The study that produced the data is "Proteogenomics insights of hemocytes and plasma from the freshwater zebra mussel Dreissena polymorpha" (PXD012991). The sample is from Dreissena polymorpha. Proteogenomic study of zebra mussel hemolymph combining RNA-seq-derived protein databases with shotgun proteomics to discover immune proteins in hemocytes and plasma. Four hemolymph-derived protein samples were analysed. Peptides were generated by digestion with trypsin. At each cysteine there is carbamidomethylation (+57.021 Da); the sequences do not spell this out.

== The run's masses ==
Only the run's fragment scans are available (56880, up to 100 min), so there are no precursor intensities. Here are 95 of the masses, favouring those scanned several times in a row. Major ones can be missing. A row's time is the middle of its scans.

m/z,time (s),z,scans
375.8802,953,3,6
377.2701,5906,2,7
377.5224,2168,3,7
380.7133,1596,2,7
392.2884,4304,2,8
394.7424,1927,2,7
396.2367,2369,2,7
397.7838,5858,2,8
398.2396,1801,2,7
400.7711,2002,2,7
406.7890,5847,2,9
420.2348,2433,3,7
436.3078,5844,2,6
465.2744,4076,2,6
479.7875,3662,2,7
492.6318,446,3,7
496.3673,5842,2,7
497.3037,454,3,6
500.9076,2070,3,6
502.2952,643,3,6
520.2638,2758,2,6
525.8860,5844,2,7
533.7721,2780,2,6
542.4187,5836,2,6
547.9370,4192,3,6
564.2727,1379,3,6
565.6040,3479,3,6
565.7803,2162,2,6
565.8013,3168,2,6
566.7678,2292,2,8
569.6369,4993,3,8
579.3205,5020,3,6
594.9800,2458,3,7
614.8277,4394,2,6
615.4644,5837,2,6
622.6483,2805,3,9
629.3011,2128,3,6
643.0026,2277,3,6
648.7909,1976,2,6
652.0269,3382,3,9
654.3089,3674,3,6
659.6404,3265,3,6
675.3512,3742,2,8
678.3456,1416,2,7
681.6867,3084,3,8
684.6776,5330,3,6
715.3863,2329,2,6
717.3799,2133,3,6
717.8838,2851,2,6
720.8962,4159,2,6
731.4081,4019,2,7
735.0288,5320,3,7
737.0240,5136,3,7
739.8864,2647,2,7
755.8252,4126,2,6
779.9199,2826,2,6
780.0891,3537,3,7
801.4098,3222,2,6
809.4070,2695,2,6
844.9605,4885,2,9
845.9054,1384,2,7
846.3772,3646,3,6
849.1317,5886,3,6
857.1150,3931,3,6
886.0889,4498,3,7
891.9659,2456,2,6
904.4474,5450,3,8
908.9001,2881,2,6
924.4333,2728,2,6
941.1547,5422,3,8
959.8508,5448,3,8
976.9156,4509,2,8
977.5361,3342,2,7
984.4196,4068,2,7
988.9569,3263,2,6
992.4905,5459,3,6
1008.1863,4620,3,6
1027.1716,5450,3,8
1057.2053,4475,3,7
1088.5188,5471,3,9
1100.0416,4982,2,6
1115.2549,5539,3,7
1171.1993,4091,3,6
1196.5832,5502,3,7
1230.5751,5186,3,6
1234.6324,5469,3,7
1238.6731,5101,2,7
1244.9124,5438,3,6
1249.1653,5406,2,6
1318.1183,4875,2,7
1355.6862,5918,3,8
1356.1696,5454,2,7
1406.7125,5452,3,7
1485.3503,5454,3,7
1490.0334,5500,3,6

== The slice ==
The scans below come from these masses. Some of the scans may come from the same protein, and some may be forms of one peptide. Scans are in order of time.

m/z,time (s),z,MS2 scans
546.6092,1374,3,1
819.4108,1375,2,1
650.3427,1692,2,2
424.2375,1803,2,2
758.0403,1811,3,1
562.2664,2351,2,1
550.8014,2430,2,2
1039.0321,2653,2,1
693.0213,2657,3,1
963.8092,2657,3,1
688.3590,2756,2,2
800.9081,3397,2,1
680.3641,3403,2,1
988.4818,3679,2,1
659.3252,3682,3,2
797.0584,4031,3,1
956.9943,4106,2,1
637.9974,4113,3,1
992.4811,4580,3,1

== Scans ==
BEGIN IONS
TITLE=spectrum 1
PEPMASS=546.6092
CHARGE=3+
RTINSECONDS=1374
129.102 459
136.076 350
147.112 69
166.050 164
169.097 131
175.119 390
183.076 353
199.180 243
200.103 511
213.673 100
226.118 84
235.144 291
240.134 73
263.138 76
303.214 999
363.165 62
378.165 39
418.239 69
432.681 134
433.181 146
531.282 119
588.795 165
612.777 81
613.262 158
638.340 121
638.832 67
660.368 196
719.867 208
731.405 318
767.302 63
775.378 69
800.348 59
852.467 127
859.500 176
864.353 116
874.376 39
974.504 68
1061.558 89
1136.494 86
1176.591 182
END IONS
Annotated peaks:
| m/z | ion |
|---|---|
| 175.119 | y1 |
| 303.214 | y2 |
| 418.239 | y3 |
| 660.368 | y5 |
| 731.405 | y6 |
| 859.500 | y7 |
| 1061.558 | y9 |
| 531.282 | y9++ |
| 1176.591 | y10 |
| 588.795 | y10++ |
| 719.867 | y12++ |
| 200.103 | b2 |
| 363.165 | b3 |
| 775.378 | y13-NH3++ |
| 183.076 | b2-NH3 |
| 235.144 | internal-YV-CO |
| 263.138 | internal-YV |
| 378.165 | internal-YVD |
| 136.076 | Imm-Y |
Peptide: AQYVDSDKAIEDKR
Probability correct: 99%
From: Dolichyl-diphosphooligosaccharide--protein glycosyltransferase subunit 1 (DPMN_005286, A0A9D4MRV9)

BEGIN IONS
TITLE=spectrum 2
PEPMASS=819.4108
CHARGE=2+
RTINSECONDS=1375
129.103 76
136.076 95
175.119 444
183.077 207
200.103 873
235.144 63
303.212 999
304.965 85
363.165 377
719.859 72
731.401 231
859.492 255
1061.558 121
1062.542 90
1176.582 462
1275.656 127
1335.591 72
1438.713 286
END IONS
Same neutral mass as scan 1, at another charge and at about the same time. The peaks in common include scan 1's b3, y1, y2, y6, y7, y9, y10 and y12++.
Annotated peaks:
| m/z | ion |
|---|---|
| 175.119 | y1 |
| 303.212 | y2 |
| 731.401 | y6 |
| 859.492 | y7 |
| 1061.558 | y9 |
| 1176.582 | y10 |
| 1275.656 | y11 |
| 1438.713 | y12 |
| 719.859 | y12++ |
| 200.103 | b2 |
| 363.165 | b3 |
| 1335.591 | b12 |
| 183.077 | b2-NH3 |
| 136.076 | Imm-Y |
Peptide: AQYVDSDKAIEDKR
Probability correct: 99%
From: Dolichyl-diphosphooligosaccharide--protein glycosyltransferase subunit 1 (DPMN_005286, A0A9D4MRV9)

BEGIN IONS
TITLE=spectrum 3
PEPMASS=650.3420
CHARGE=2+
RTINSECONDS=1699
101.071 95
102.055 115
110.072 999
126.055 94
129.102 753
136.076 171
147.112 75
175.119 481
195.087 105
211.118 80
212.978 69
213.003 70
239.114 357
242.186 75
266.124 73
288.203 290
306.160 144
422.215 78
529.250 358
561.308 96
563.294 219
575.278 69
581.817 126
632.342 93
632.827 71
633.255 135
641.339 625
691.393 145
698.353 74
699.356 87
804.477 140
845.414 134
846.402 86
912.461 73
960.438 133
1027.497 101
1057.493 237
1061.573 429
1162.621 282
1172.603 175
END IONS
Annotated peaks:
| m/z | ion |
|---|---|
| 175.119 | y1 |
| 563.294 | y5 |
| 691.393 | y6 |
| 804.477 | y7 |
| 1061.573 | y10 |
| 1162.621 | y11 |
| 581.817 | y11++ |
| 239.114 | b2 |
| 211.118 | a2 |
| 641.339 | parent-H2O++ |
| 242.186 | internal-LK |
| 102.055 | Imm-E |
| 110.072 | Imm-H |
Peptide: HTGAELKGPFSR
Probability correct: 99%
From: Dolichyl-diphosphooligosaccharide--protein glycosyltransferase subunit 1 (DPMN_005286, A0A9D4MRV9)

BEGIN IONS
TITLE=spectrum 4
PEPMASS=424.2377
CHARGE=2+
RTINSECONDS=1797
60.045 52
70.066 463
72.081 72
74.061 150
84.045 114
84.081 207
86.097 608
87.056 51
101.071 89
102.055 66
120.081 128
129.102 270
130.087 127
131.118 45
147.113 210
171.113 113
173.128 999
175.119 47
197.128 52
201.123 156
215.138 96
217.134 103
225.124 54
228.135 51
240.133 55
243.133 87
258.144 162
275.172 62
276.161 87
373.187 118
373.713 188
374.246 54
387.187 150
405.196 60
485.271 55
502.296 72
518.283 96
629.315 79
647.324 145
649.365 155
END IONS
Annotated peaks:
| m/z | ion |
|---|---|
| 147.113 | y1 |
| 275.172 | y2 |
| 502.296 | y4 |
| 649.365 | y5 |
| 373.713 | y6++ |
| 129.102 | y1-H2O |
| 130.087 | y1-NH3 |
| 258.144 | y2-NH3 |
| 485.271 | y4-NH3 |
| 74.061 | a1 |
| 171.113 | a2 |
| 373.187 | internal-PFQ |
| 70.066 | Imm-P |
| 72.081 | Imm-V |
| 84.045 | Imm-Q-NH3 |
| 84.081 | Imm-K-NH3 |
| 101.071 | Imm-Q |
| 120.081 | Imm-F |
Peptide: TPFQVQK
Probability correct: 99%
From: Dolichyl-diphosphooligosaccharide--protein glycosyltransferase subunit 1 (DPMN_005286, A0A9D4MRV9)

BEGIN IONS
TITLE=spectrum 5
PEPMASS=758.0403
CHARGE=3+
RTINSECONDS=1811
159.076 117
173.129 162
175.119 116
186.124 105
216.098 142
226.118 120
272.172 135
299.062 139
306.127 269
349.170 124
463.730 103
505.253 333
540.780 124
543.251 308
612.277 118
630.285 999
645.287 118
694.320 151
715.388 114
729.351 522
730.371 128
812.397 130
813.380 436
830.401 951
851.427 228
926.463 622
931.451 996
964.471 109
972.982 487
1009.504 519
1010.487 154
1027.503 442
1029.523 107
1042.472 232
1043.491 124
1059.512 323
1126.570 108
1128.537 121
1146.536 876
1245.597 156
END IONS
Annotated peaks:
| m/z | ion |
|---|---|
| 349.170 | y3 |
| 543.251 | y5 |
| 630.285 | y6 |
| 729.351 | y7 |
| 830.401 | y8 |
| 931.451 | y9 |
| 1059.512 | y10 |
| 1146.536 | y11 |
| 1245.597 | y12 |
| 730.371 | y14++ |
| 159.076 | b2 |
| 216.098 | b3 |
| 645.287 | b7 |
| 813.380 | b9 |
| 926.463 | b10 |
| 463.730 | b10++ |
| 1027.503 | b11 |
| 1126.570 | b12 |
| 612.277 | y6-H2O |
| 812.397 | y8-H2O |
| 1042.472 | y10-NH3 |
| 1128.537 | y11-H2O |
| 1009.504 | b11-H2O |
| 1010.487 | b11-NH3 |
| 505.253 | b11-H2O++ |
| 186.124 | internal-KG |
| 226.118 | internal-GPA |
Peptide: ASGDEKGPALTVSQTTVSGHSDK
Probability correct: 99%
From: Dolichyl-diphosphooligosaccharide--protein glycosyltransferase subunit 1 (DPMN_005286, A0A9D4MRV9)

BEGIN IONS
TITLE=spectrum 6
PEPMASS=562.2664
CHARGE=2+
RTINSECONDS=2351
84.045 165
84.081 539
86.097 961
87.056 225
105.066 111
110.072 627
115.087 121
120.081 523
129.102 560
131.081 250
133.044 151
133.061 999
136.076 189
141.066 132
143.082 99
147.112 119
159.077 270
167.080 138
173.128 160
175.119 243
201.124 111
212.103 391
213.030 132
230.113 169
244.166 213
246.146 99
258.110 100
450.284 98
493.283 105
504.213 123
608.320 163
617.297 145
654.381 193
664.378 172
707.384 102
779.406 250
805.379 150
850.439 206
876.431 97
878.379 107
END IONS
Annotated peaks:
| m/z | ion |
|---|---|
| 133.061 | y1 |
| 246.146 | y2 |
| 504.213 | b4 |
| 617.297 | b5 |
| 84.045 | Imm-E-H2O |
| 84.081 | Imm-K-NH3 |
| 86.097 | Imm-L/I |
| 87.056 | Imm-N |
Peptide: KMEDISSSLN
Probability correct: 90%
From: Dolichyl-diphosphooligosaccharide--protein glycosyltransferase subunit 1 (DPMN_005286, A0A9D4MRV9)

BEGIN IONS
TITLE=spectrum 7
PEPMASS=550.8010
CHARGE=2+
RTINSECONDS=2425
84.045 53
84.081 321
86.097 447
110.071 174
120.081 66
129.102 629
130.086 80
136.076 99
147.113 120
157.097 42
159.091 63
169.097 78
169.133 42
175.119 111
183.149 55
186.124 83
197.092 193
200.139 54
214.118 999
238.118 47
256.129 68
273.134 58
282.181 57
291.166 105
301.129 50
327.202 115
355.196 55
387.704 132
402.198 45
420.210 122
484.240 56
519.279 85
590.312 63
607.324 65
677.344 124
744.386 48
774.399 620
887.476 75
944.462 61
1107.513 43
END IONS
Annotated peaks:
| m/z | ion |
|---|---|
| 147.113 | y1 |
| 291.166 | y3 |
| 420.210 | y4 |
| 519.279 | y5 |
| 590.312 | y6 |
| 677.344 | y7 |
| 774.399 | y8 |
| 387.704 | y8++ |
| 887.476 | y9 |
| 214.118 | b2 |
| 327.202 | b3 |
| 129.102 | y1-H2O |
| 130.086 | y1-NH3 |
| 402.198 | y4-H2O |
| 197.092 | b2-NH3 |
| 186.124 | a2 |
| 238.118 | internal-PSA-H2O |
| 256.129 | internal-PSA |
| 355.196 | internal-PSAV |
| 484.240 | internal-PSAVE |
| 84.045 | Imm-E-H2O |
| 84.081 | Imm-K-NH3 |
| 86.097 | Imm-L/I |
Peptide: VNLPSAVESGK
Probability correct: 99%
From: Dolichyl-diphosphooligosaccharide--protein glycosyltransferase subunit 1 (DPMN_005286, A0A9D4MRV9)

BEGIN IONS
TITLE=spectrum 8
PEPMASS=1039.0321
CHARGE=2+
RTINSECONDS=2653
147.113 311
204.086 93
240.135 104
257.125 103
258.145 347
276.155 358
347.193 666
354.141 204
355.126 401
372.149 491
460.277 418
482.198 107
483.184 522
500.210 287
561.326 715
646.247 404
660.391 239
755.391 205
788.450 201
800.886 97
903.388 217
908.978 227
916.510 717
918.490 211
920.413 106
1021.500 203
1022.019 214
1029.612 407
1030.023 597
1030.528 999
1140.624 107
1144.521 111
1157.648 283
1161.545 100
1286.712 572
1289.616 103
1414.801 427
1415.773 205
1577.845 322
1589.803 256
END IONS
Annotated peaks:
| m/z | ion |
|---|---|
| 147.113 | y1 |
| 276.155 | y2 |
| 347.193 | y3 |
| 460.277 | y4 |
| 561.326 | y5 |
| 660.391 | y6 |
| 788.450 | y7 |
| 916.510 | y9 |
| 1029.612 | y10 |
| 1157.648 | y11 |
| 1286.712 | y12 |
| 1414.801 | y13 |
| 1577.845 | y14 |
| 372.149 | b3 |
| 500.210 | b4 |
| 920.413 | b7 |
| 1161.545 | b9 |
| 1289.616 | b11 |
| 258.145 | y2-H2O |
| 1140.624 | y11-NH3 |
| 908.978 | y16-NH3++ |
| 354.141 | b3-H2O |
| 355.126 | b3-NH3 |
| 482.198 | b4-H2O |
| 483.184 | b4-NH3 |
| 646.247 | b5-NH3 |
| 903.388 | b7-NH3 |
| 1144.521 | b9-NH3 |
| 800.886 | b14-NH3++ |
| 1030.023 | parent-H2O++ |
| 1030.528 | parent-NH3++ |
| 257.125 | internal-QQ |
Peptide: QDQQYKEQLGAQVTLAEK
Probability correct: 99%
From: Dolichyl-diphosphooligosaccharide--protein glycosyltransferase subunit 1 (DPMN_005286, A0A9D4MRV9)

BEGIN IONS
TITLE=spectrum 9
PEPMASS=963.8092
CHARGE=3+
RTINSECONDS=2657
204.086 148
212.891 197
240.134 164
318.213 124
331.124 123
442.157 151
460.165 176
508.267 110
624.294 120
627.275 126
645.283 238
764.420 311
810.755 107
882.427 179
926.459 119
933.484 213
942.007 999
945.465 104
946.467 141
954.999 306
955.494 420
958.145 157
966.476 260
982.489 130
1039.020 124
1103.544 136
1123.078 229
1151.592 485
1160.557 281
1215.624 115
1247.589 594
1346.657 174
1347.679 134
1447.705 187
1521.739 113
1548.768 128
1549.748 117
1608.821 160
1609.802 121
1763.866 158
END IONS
Against scan 5, the neutral mass is about 617.31 Da heavier. The peaks in common include scan 5's b7 and b10. Shifted by that mass: scan 5's y3 to 966.476 (y7 here), y5 to 1160.557 (y9 here), y6 to 1247.589 (y10 here), y7 to 1346.657 (y11 here), y8 to 1447.705 (y12 here).
Annotated peaks:
| m/z | ion |
|---|---|
| 508.267 | y3 |
| 764.420 | y5 |
| 966.476 | y7 |
| 1103.544 | y8 |
| 1160.557 | y9 |
| 1247.589 | y10 |
| 624.294 | y10++ |
| 1346.657 | y11 |
| 1447.705 | y12 |
| 1548.768 | y13 |
| 1763.866 | y15 |
| 882.427 | y15++ |
| 982.489 | y17++ |
| 1039.020 | y18++ |
| 1123.078 | y20++ |
| 1151.592 | y21++ |
| 1215.624 | y22++ |
| 331.124 | b4 |
| 460.165 | b5 |
| 645.283 | b7 |
| 926.459 | b10 |
| 442.157 | b5-H2O |
| 627.275 | b7-H2O |
| 958.145 | parent-NH3+++ |
Peptide: ASGDEKGPALTVSQTTVSGHSDKQFWR
Probability correct: 99%
From: Dolichyl-diphosphooligosaccharide--protein glycosyltransferase subunit 1 (DPMN_005286, A0A9D4MRV9)

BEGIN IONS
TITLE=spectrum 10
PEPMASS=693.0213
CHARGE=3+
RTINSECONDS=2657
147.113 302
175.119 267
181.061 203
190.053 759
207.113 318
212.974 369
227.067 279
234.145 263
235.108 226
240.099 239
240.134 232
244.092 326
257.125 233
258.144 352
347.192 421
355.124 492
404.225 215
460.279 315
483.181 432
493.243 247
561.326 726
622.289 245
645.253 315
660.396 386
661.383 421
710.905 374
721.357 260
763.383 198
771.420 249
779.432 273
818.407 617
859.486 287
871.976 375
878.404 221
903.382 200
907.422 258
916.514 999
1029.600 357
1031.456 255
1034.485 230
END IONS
The same neutral mass as scan 8, at another charge and at about the same time. The peaks in common include that scan's y1, y3, y4, y5, y6, y9 and y10.
Annotated peaks:
| m/z | ion |
|---|---|
| 147.113 | y1 |
| 347.192 | y3 |
| 460.279 | y4 |
| 561.326 | y5 |
| 660.396 | y6 |
| 859.486 | y8 |
| 916.514 | y9 |
| 1029.600 | y10 |
| 244.092 | b2 |
| 258.144 | y2-H2O |
| 771.420 | y7-NH3 |
| 227.067 | b2-NH3 |
| 355.124 | b3-NH3 |
| 483.181 | b4-NH3 |
| 645.253 | b5-H2O |
| 903.382 | b7-NH3 |
| 1031.456 | b8-NH3 |
| 257.125 | internal-QQ |
Peptide: QDQQYKEQLGAQVTLAEK
Probability correct: 99%
From: Dolichyl-diphosphooligosaccharide--protein glycosyltransferase subunit 1 (DPMN_005286, A0A9D4MRV9)

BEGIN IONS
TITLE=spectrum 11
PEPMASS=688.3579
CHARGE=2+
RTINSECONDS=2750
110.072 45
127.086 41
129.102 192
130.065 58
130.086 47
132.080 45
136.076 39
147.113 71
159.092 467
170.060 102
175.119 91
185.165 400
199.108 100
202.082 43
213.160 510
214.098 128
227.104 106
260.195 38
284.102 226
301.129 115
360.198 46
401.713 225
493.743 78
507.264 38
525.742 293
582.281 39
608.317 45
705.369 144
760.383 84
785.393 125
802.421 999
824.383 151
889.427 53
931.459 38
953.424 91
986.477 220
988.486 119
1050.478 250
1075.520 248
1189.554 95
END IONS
Annotated peaks:
| m/z | ion |
|---|---|
| 147.113 | y1 |
| 260.195 | y2 |
| 824.383 | y8 |
| 953.424 | y9 |
| 1050.478 | y10 |
| 525.742 | y10++ |
| 582.281 | y11++ |
| 213.160 | b2 |
| 129.102 | y1-H2O |
| 130.086 | y1-NH3 |
| 760.383 | y8-CH4SO |
| 889.427 | y9-CH4SO |
| 986.477 | y10-CH4SO |
| 493.743 | y10-CH4SO++ |
| 185.165 | a2 |
Peptide: VILPEGSSGM[Oxidation]ELK
Probability correct: 99%
From: Dolichyl-diphosphooligosaccharide--protein glycosyltransferase subunit 1 (DPMN_005286, A0A9D4MRV9)
Likely co-fragmented peptide: WNSGEPPTFGQR, 2+, precursor 688.32. Ions: y1 175.119, b2 301.129, y3 360.198, y4 507.264, y5 608.317, y6 705.369, y7 802.421, y8 931.459, y9 988.486, y10 1075.520, y11 1189.554

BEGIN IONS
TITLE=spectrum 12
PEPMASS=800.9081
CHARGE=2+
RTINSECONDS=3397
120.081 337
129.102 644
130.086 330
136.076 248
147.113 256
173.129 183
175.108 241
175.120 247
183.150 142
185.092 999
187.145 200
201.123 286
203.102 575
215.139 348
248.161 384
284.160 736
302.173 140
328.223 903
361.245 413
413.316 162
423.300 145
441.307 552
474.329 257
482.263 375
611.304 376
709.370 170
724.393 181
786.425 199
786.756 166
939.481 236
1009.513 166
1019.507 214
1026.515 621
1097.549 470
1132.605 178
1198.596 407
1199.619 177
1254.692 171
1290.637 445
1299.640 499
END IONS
Annotated peaks:
| m/z | ion |
|---|---|
| 147.113 | y1 |
| 248.161 | y2 |
| 482.263 | y4 |
| 611.304 | y5 |
| 724.393 | y6 |
| 939.481 | y8 |
| 1026.515 | y9 |
| 1097.549 | y10 |
| 1198.596 | y11 |
| 1299.640 | y12 |
| 203.102 | b2 |
| 302.173 | b3 |
| 129.102 | y1-H2O |
| 130.086 | y1-NH3 |
| 185.092 | b2-H2O |
| 284.160 | b3-H2O |
| 175.108 | a2 |
| 173.129 | internal-TV-CO |
| 187.145 | internal-TI-CO |
| 201.123 | internal-TV |
| 215.139 | internal-TI |
| 120.081 | Imm-F |
Peptide: TTVTTASNTIESFTK
Probability correct: 99%
From: Dolichyl-diphosphooligosaccharide--protein glycosyltransferase subunit 1 (DPMN_005286, A0A9D4MRV9)

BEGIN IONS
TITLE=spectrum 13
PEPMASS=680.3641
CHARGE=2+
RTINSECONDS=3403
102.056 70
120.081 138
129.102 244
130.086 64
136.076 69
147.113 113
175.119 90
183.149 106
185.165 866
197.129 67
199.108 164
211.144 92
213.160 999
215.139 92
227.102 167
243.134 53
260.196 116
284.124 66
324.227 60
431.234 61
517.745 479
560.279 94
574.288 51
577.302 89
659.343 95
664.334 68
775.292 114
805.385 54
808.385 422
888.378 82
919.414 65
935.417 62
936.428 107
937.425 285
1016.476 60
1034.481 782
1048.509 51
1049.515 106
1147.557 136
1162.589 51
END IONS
Compared with scan 11, the neutral mass is about 15.99 Da lighter. Recurring here: scan 11's b2, y1 and y2. Moved by the same mass, divided by the ion's charge: that scan's y8 to 808.385, y9 to 937.425, y10 to 1034.481, y10++ to 517.745, y11++ to 574.288.
Annotated peaks:
| m/z | ion |
|---|---|
| 147.113 | y1 |
| 260.196 | y2 |
| 577.302 | y5 |
| 664.334 | y6 |
| 808.385 | y8 |
| 937.425 | y9 |
| 1034.481 | y10 |
| 517.745 | y10++ |
| 1147.557 | y11 |
| 574.288 | y11++ |
| 213.160 | b2 |
| 129.102 | y1-H2O |
| 130.086 | y1-NH3 |
| 560.279 | y5-NH3 |
| 919.414 | y9-H2O |
| 1016.476 | y10-H2O |
| 185.165 | a2 |
| 183.149 | internal-LP-CO |
| 199.108 | internal-PE-CO |
| 211.144 | internal-LP |
| 215.139 | internal-EL-CO |
| 227.102 | internal-PE |
| 243.134 | internal-EL |
| 284.124 | internal-PEG |
| 324.227 | internal-ILP |
| 102.056 | Imm-E |
Peptide: VILPEGSSGMELK
Probability correct: 99%
From: Dolichyl-diphosphooligosaccharide--protein glycosyltransferase subunit 1 (DPMN_005286, A0A9D4MRV9)

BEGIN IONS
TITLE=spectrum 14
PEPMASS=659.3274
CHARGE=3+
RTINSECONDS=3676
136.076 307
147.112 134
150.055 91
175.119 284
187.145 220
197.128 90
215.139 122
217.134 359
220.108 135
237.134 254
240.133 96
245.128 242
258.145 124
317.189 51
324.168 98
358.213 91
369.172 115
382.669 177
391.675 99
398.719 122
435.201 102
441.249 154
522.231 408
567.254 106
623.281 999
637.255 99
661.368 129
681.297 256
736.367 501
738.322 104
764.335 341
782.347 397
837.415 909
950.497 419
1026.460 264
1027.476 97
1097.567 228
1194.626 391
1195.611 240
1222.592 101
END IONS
Annotated peaks:
| m/z | ion |
|---|---|
| 175.119 | y1 |
| 435.201 | y3 |
| 522.231 | y4 |
| 623.281 | y5 |
| 736.367 | y6 |
| 837.415 | y7 |
| 950.497 | y8 |
| 1097.567 | y9 |
| 1194.626 | y10 |
| 237.134 | b2 |
| 324.168 | b3 |
| 567.254 | b5 |
| 681.297 | b6 |
| 782.347 | b7 |
| 391.675 | b7++ |
| 1026.460 | b9 |
| 764.335 | b7-H2O |
| 382.669 | b7-H2O++ |
| 1222.592 | b11-H2O |
| 187.145 | internal-LT-CO |
| 197.128 | internal-LT-H2O |
| 215.139 | internal-LT |
| 217.134 | internal-PF-CO |
| 245.128 | internal-PF |
| 358.213 | internal-PFL |
Peptide: VHSENNTPFLTITSMER
Probability correct: 90%
From: Dolichyl-diphosphooligosaccharide--protein glycosyltransferase subunit 1 (DPMN_005286, A0A9D4MRV9)

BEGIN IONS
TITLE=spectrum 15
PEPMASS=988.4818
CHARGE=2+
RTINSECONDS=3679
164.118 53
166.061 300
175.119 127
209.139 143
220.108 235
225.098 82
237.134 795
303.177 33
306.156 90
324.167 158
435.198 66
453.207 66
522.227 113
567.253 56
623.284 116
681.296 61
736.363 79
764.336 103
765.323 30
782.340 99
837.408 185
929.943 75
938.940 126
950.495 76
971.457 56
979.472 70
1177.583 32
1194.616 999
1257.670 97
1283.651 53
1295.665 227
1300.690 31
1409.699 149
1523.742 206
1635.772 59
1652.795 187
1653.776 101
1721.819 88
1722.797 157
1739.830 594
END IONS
The same neutral mass as scan 14, in a different charge state and at about the same time. Shared peaks include scan 14's y1, y3, y4, y5, y6, y7, y8 and y10.
Annotated peaks:
| m/z | ion |
|---|---|
| 175.119 | y1 |
| 435.198 | y3 |
| 522.227 | y4 |
| 623.284 | y5 |
| 736.363 | y6 |
| 837.408 | y7 |
| 950.495 | y8 |
| 1194.616 | y10 |
| 1295.665 | y11 |
| 1409.699 | y12 |
| 1523.742 | y13 |
| 1652.795 | y14 |
| 1739.830 | y15 |
| 938.940 | y16++ |
| 237.134 | b2 |
| 324.167 | b3 |
| 453.207 | b4 |
| 567.253 | b5 |
| 681.296 | b6 |
| 782.340 | b7 |
| 1177.583 | y10-NH3 |
| 1635.772 | y14-NH3 |
| 1721.819 | y15-H2O |
| 1722.797 | y15-NH3 |
| 929.943 | y16-H2O++ |
| 306.156 | b3-H2O |
| 764.336 | b7-H2O |
| 765.323 | b7-NH3 |
| 209.139 | a2 |
| 979.472 | parent-H2O++ |
| 225.098 | internal-HS |
Peptide: VHSENNTPFLTITSMER
Probability correct: 99%
From: Dolichyl-diphosphooligosaccharide--protein glycosyltransferase subunit 1 (DPMN_005286, A0A9D4MRV9)

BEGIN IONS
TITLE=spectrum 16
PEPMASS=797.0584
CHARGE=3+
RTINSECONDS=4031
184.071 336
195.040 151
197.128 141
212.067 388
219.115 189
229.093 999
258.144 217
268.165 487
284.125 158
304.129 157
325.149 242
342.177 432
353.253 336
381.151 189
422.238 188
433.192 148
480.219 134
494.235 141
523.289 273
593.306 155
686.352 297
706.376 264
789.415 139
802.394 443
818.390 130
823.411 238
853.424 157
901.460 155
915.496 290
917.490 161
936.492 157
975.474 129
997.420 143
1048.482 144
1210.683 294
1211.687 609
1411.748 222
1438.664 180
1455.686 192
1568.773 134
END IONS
Annotated peaks:
| m/z | ion |
|---|---|
| 422.238 | y3 |
| 523.289 | y4 |
| 686.352 | y5 |
| 823.411 | y6 |
| 936.492 | y7 |
| 1455.686 | y11 |
| 1568.773 | y12 |
| 853.424 | y13++ |
| 229.093 | b2 |
| 342.177 | b3 |
| 258.144 | y2-NH3 |
| 1438.664 | y11-NH3 |
| 212.067 | b2-NH3 |
| 325.149 | b3-NH3 |
| 381.151 | internal-DQH |
| 480.219 | internal-VDQH |
| 494.235 | internal-DQHI |
Peptide: NNLVDQHIQDFELHYTFQK
Probability correct: 99%
From: Dolichyl-diphosphooligosaccharide--protein glycosyltransferase subunit 1 (DPMN_005286, A0A9D4MRV9)

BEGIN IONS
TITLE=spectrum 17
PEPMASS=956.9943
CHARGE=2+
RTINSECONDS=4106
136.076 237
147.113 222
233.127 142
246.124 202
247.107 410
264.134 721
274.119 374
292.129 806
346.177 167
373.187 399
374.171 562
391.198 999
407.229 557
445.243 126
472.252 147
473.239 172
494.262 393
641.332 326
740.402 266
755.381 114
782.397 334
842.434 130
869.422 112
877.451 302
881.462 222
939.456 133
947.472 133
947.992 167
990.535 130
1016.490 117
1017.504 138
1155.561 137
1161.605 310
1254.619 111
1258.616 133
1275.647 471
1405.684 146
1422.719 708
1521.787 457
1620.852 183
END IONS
Annotated peaks:
| m/z | ion |
|---|---|
| 147.113 | y1 |
| 407.229 | y3 |
| 494.262 | y4 |
| 641.332 | y5 |
| 740.402 | y6 |
| 877.451 | y7 |
| 990.535 | y8 |
| 1161.605 | y10 |
| 1275.647 | y11 |
| 1422.719 | y12 |
| 1521.787 | y13 |
| 1620.852 | y14 |
| 292.129 | b2 |
| 391.198 | b3 |
| 1258.616 | y11-NH3 |
| 1405.684 | y12-NH3 |
| 274.119 | b2-H2O |
| 373.187 | b3-H2O |
| 374.171 | b3-NH3 |
| 472.252 | b4-H2O |
| 473.239 | b4-NH3 |
| 1155.561 | b10-NH3 |
| 1254.619 | b11-NH3 |
| 264.134 | a2 |
| 136.076 | Imm-Y |
Peptide: QYVVFNGNLHVFSPYK selected as M+1
Probability correct: 99%
From: Dolichyl-diphosphooligosaccharide--protein glycosyltransferase subunit 1 (DPMN_005286, A0A9D4MRV9)

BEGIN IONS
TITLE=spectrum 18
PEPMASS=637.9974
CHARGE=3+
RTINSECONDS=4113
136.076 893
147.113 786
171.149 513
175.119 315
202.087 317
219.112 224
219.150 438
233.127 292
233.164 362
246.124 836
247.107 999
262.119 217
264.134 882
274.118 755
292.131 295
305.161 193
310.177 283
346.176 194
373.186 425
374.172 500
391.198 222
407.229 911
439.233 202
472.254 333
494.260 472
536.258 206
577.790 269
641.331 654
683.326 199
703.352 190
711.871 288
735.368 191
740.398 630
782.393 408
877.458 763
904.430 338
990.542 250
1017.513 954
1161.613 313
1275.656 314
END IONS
Annotated peaks:
| m/z | ion |
|---|---|
| 147.113 | y1 |
| 310.177 | y2 |
| 407.229 | y3 |
| 494.260 | y4 |
| 641.331 | y5 |
| 740.398 | y6 |
| 877.458 | y7 |
| 439.233 | y7++ |
| 990.542 | y8 |
| 1161.613 | y10 |
| 1275.656 | y11 |
| 711.871 | y12++ |
| 292.131 | b2 |
| 391.198 | b3 |
| 703.352 | y12-NH3++ |
| 274.118 | b2-H2O |
| 373.186 | b3-H2O |
| 374.172 | b3-NH3 |
| 472.254 | b4-H2O |
| 904.430 | b8-H2O |
| 1017.513 | b9-H2O |
| 577.790 | b10-H2O++ |
| 264.134 | a2 |
| 262.119 | internal-FN |
| 136.076 | Imm-Y |
Peptide: QYVVFNGNLHVFSPYK
Probability correct: 99%
From: Dolichyl-diphosphooligosaccharide--protein glycosyltransferase subunit 1 (DPMN_005286, A0A9D4MRV9)

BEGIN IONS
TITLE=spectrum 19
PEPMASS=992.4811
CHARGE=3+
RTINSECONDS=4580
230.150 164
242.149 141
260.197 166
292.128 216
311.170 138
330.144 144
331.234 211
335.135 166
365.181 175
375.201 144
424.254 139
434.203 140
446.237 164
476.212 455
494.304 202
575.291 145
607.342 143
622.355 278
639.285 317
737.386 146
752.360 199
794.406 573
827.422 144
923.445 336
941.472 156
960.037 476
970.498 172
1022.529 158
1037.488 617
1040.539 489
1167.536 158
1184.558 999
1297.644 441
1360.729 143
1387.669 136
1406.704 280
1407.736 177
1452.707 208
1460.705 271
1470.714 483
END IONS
Annotated peaks:
| m/z | ion |
|---|---|
| 260.197 | y2 |
| 331.234 | y3 |
| 622.355 | y5 |
| 737.386 | y6 |
| 794.406 | y7 |
| 923.445 | y8 |
| 1037.488 | y9 |
| 1184.558 | y10 |
| 1297.644 | y11 |
| 1460.705 | y12 |
| 230.150 | b2 |
| 607.342 | b5 |
| 827.422 | b7 |
| 941.472 | b8 |
| 1040.539 | b9 |
| 1167.536 | y10-NH3 |
| 375.201 | b3-H2O |
| 1022.529 | b9-H2O |
| 292.128 | internal-YQ |
| 311.170 | internal-NVP |
| 335.135 | internal-GYN |
| 434.203 | internal-GYNV |
| 476.212 | internal-PSYQ |
| 752.360 | internal-PSYQYL |
Peptide: TKYTIGYNVPSYQYLFNEGDQYALK
Probability correct: 90%
From: Dolichyl-diphosphooligosaccharide--protein glycosyltransferase subunit 1 (DPMN_005286, A0A9D4MRV9)

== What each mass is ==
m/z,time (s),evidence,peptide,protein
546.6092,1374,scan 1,AQYVDSDKAIEDKR,Dolichyl-diphosphooligosaccharide--protein glycosyltransferase subunit 1 (A0A9D4MRV9)
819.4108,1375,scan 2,AQYVDSDKAIEDKR,Dolichyl-diphosphooligosaccharide--protein glycosyltransferase subunit 1 (A0A9D4MRV9)
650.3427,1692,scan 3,HTGAELKGPFSR,Dolichyl-diphosphooligosaccharide--protein glycosyltransferase subunit 1 (A0A9D4MRV9)
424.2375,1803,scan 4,TPFQVQK,Dolichyl-diphosphooligosaccharide--protein glycosyltransferase subunit 1 (A0A9D4MRV9)
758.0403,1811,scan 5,ASGDEKGPALTVSQTTVSGHSDK,Dolichyl-diphosphooligosaccharide--protein glycosyltransferase subunit 1 (A0A9D4MRV9)
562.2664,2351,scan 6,KMEDISSSLN,Dolichyl-diphosphooligosaccharide--protein glycosyltransferase subunit 1 (A0A9D4MRV9)
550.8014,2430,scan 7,VNLPSAVESGK,Dolichyl-diphosphooligosaccharide--protein glycosyltransferase subunit 1 (A0A9D4MRV9)
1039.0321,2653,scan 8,QDQQYKEQLGAQVTLAEK,Dolichyl-diphosphooligosaccharide--protein glycosyltransferase subunit 1 (A0A9D4MRV9)
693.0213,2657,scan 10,QDQQYKEQLGAQVTLAEK,Dolichyl-diphosphooligosaccharide--protein glycosyltransferase subunit 1 (A0A9D4MRV9)
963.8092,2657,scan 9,ASGDEKGPALTVSQTTVSGHSDKQFWR,Dolichyl-diphosphooligosaccharide--protein glycosyltransferase subunit 1 (A0A9D4MRV9)
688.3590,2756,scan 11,VILPEGSSGM[Oxidation]ELK,Dolichyl-diphosphooligosaccharide--protein glycosyltransferase subunit 1 (A0A9D4MRV9)
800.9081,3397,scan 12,TTVTTASNTIESFTK,Dolichyl-diphosphooligosaccharide--protein glycosyltransferase subunit 1 (A0A9D4MRV9)
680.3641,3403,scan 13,VILPEGSSGMELK,Dolichyl-diphosphooligosaccharide--protein glycosyltransferase subunit 1 (A0A9D4MRV9)
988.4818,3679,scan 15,VHSENNTPFLTITSMER,Dolichyl-diphosphooligosaccharide--protein glycosyltransferase subunit 1 (A0A9D4MRV9)
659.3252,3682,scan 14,VHSENNTPFLTITSMER,Dolichyl-diphosphooligosaccharide--protein glycosyltransferase subunit 1 (A0A9D4MRV9)
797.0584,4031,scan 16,NNLVDQHIQDFELHYTFQK,Dolichyl-diphosphooligosaccharide--protein glycosyltransferase subunit 1 (A0A9D4MRV9)
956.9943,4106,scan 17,QYVVFNGNLHVFSPYK selected as M+1,Dolichyl-diphosphooligosaccharide--protein glycosyltransferase subunit 1 (A0A9D4MRV9)
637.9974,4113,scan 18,QYVVFNGNLHVFSPYK,Dolichyl-diphosphooligosaccharide--protein glycosyltransferase subunit 1 (A0A9D4MRV9)
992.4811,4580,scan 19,TKYTIGYNVPSYQYLFNEGDQYALK,Dolichyl-diphosphooligosaccharide--protein glycosyltransferase subunit 1 (A0A9D4MRV9)

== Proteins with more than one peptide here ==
- Scans 1, 2, 3, 4, 5, 6, 7, 8, 9, 10, 11, 12, 13, 14, 15, 16, 17, 18 and 19: 14 peptides of Dolichyl-diphosphooligosaccharide--protein glycosyltransferase subunit 1 (DPMN_005286, A0A9D4MRV9). These scans cover residues 87-124, 151-166, 172-186, 215-231, 251-262, 326-350, 370-389, 412-430, 552-569, 578-591 and 597-606 of its 606 residues.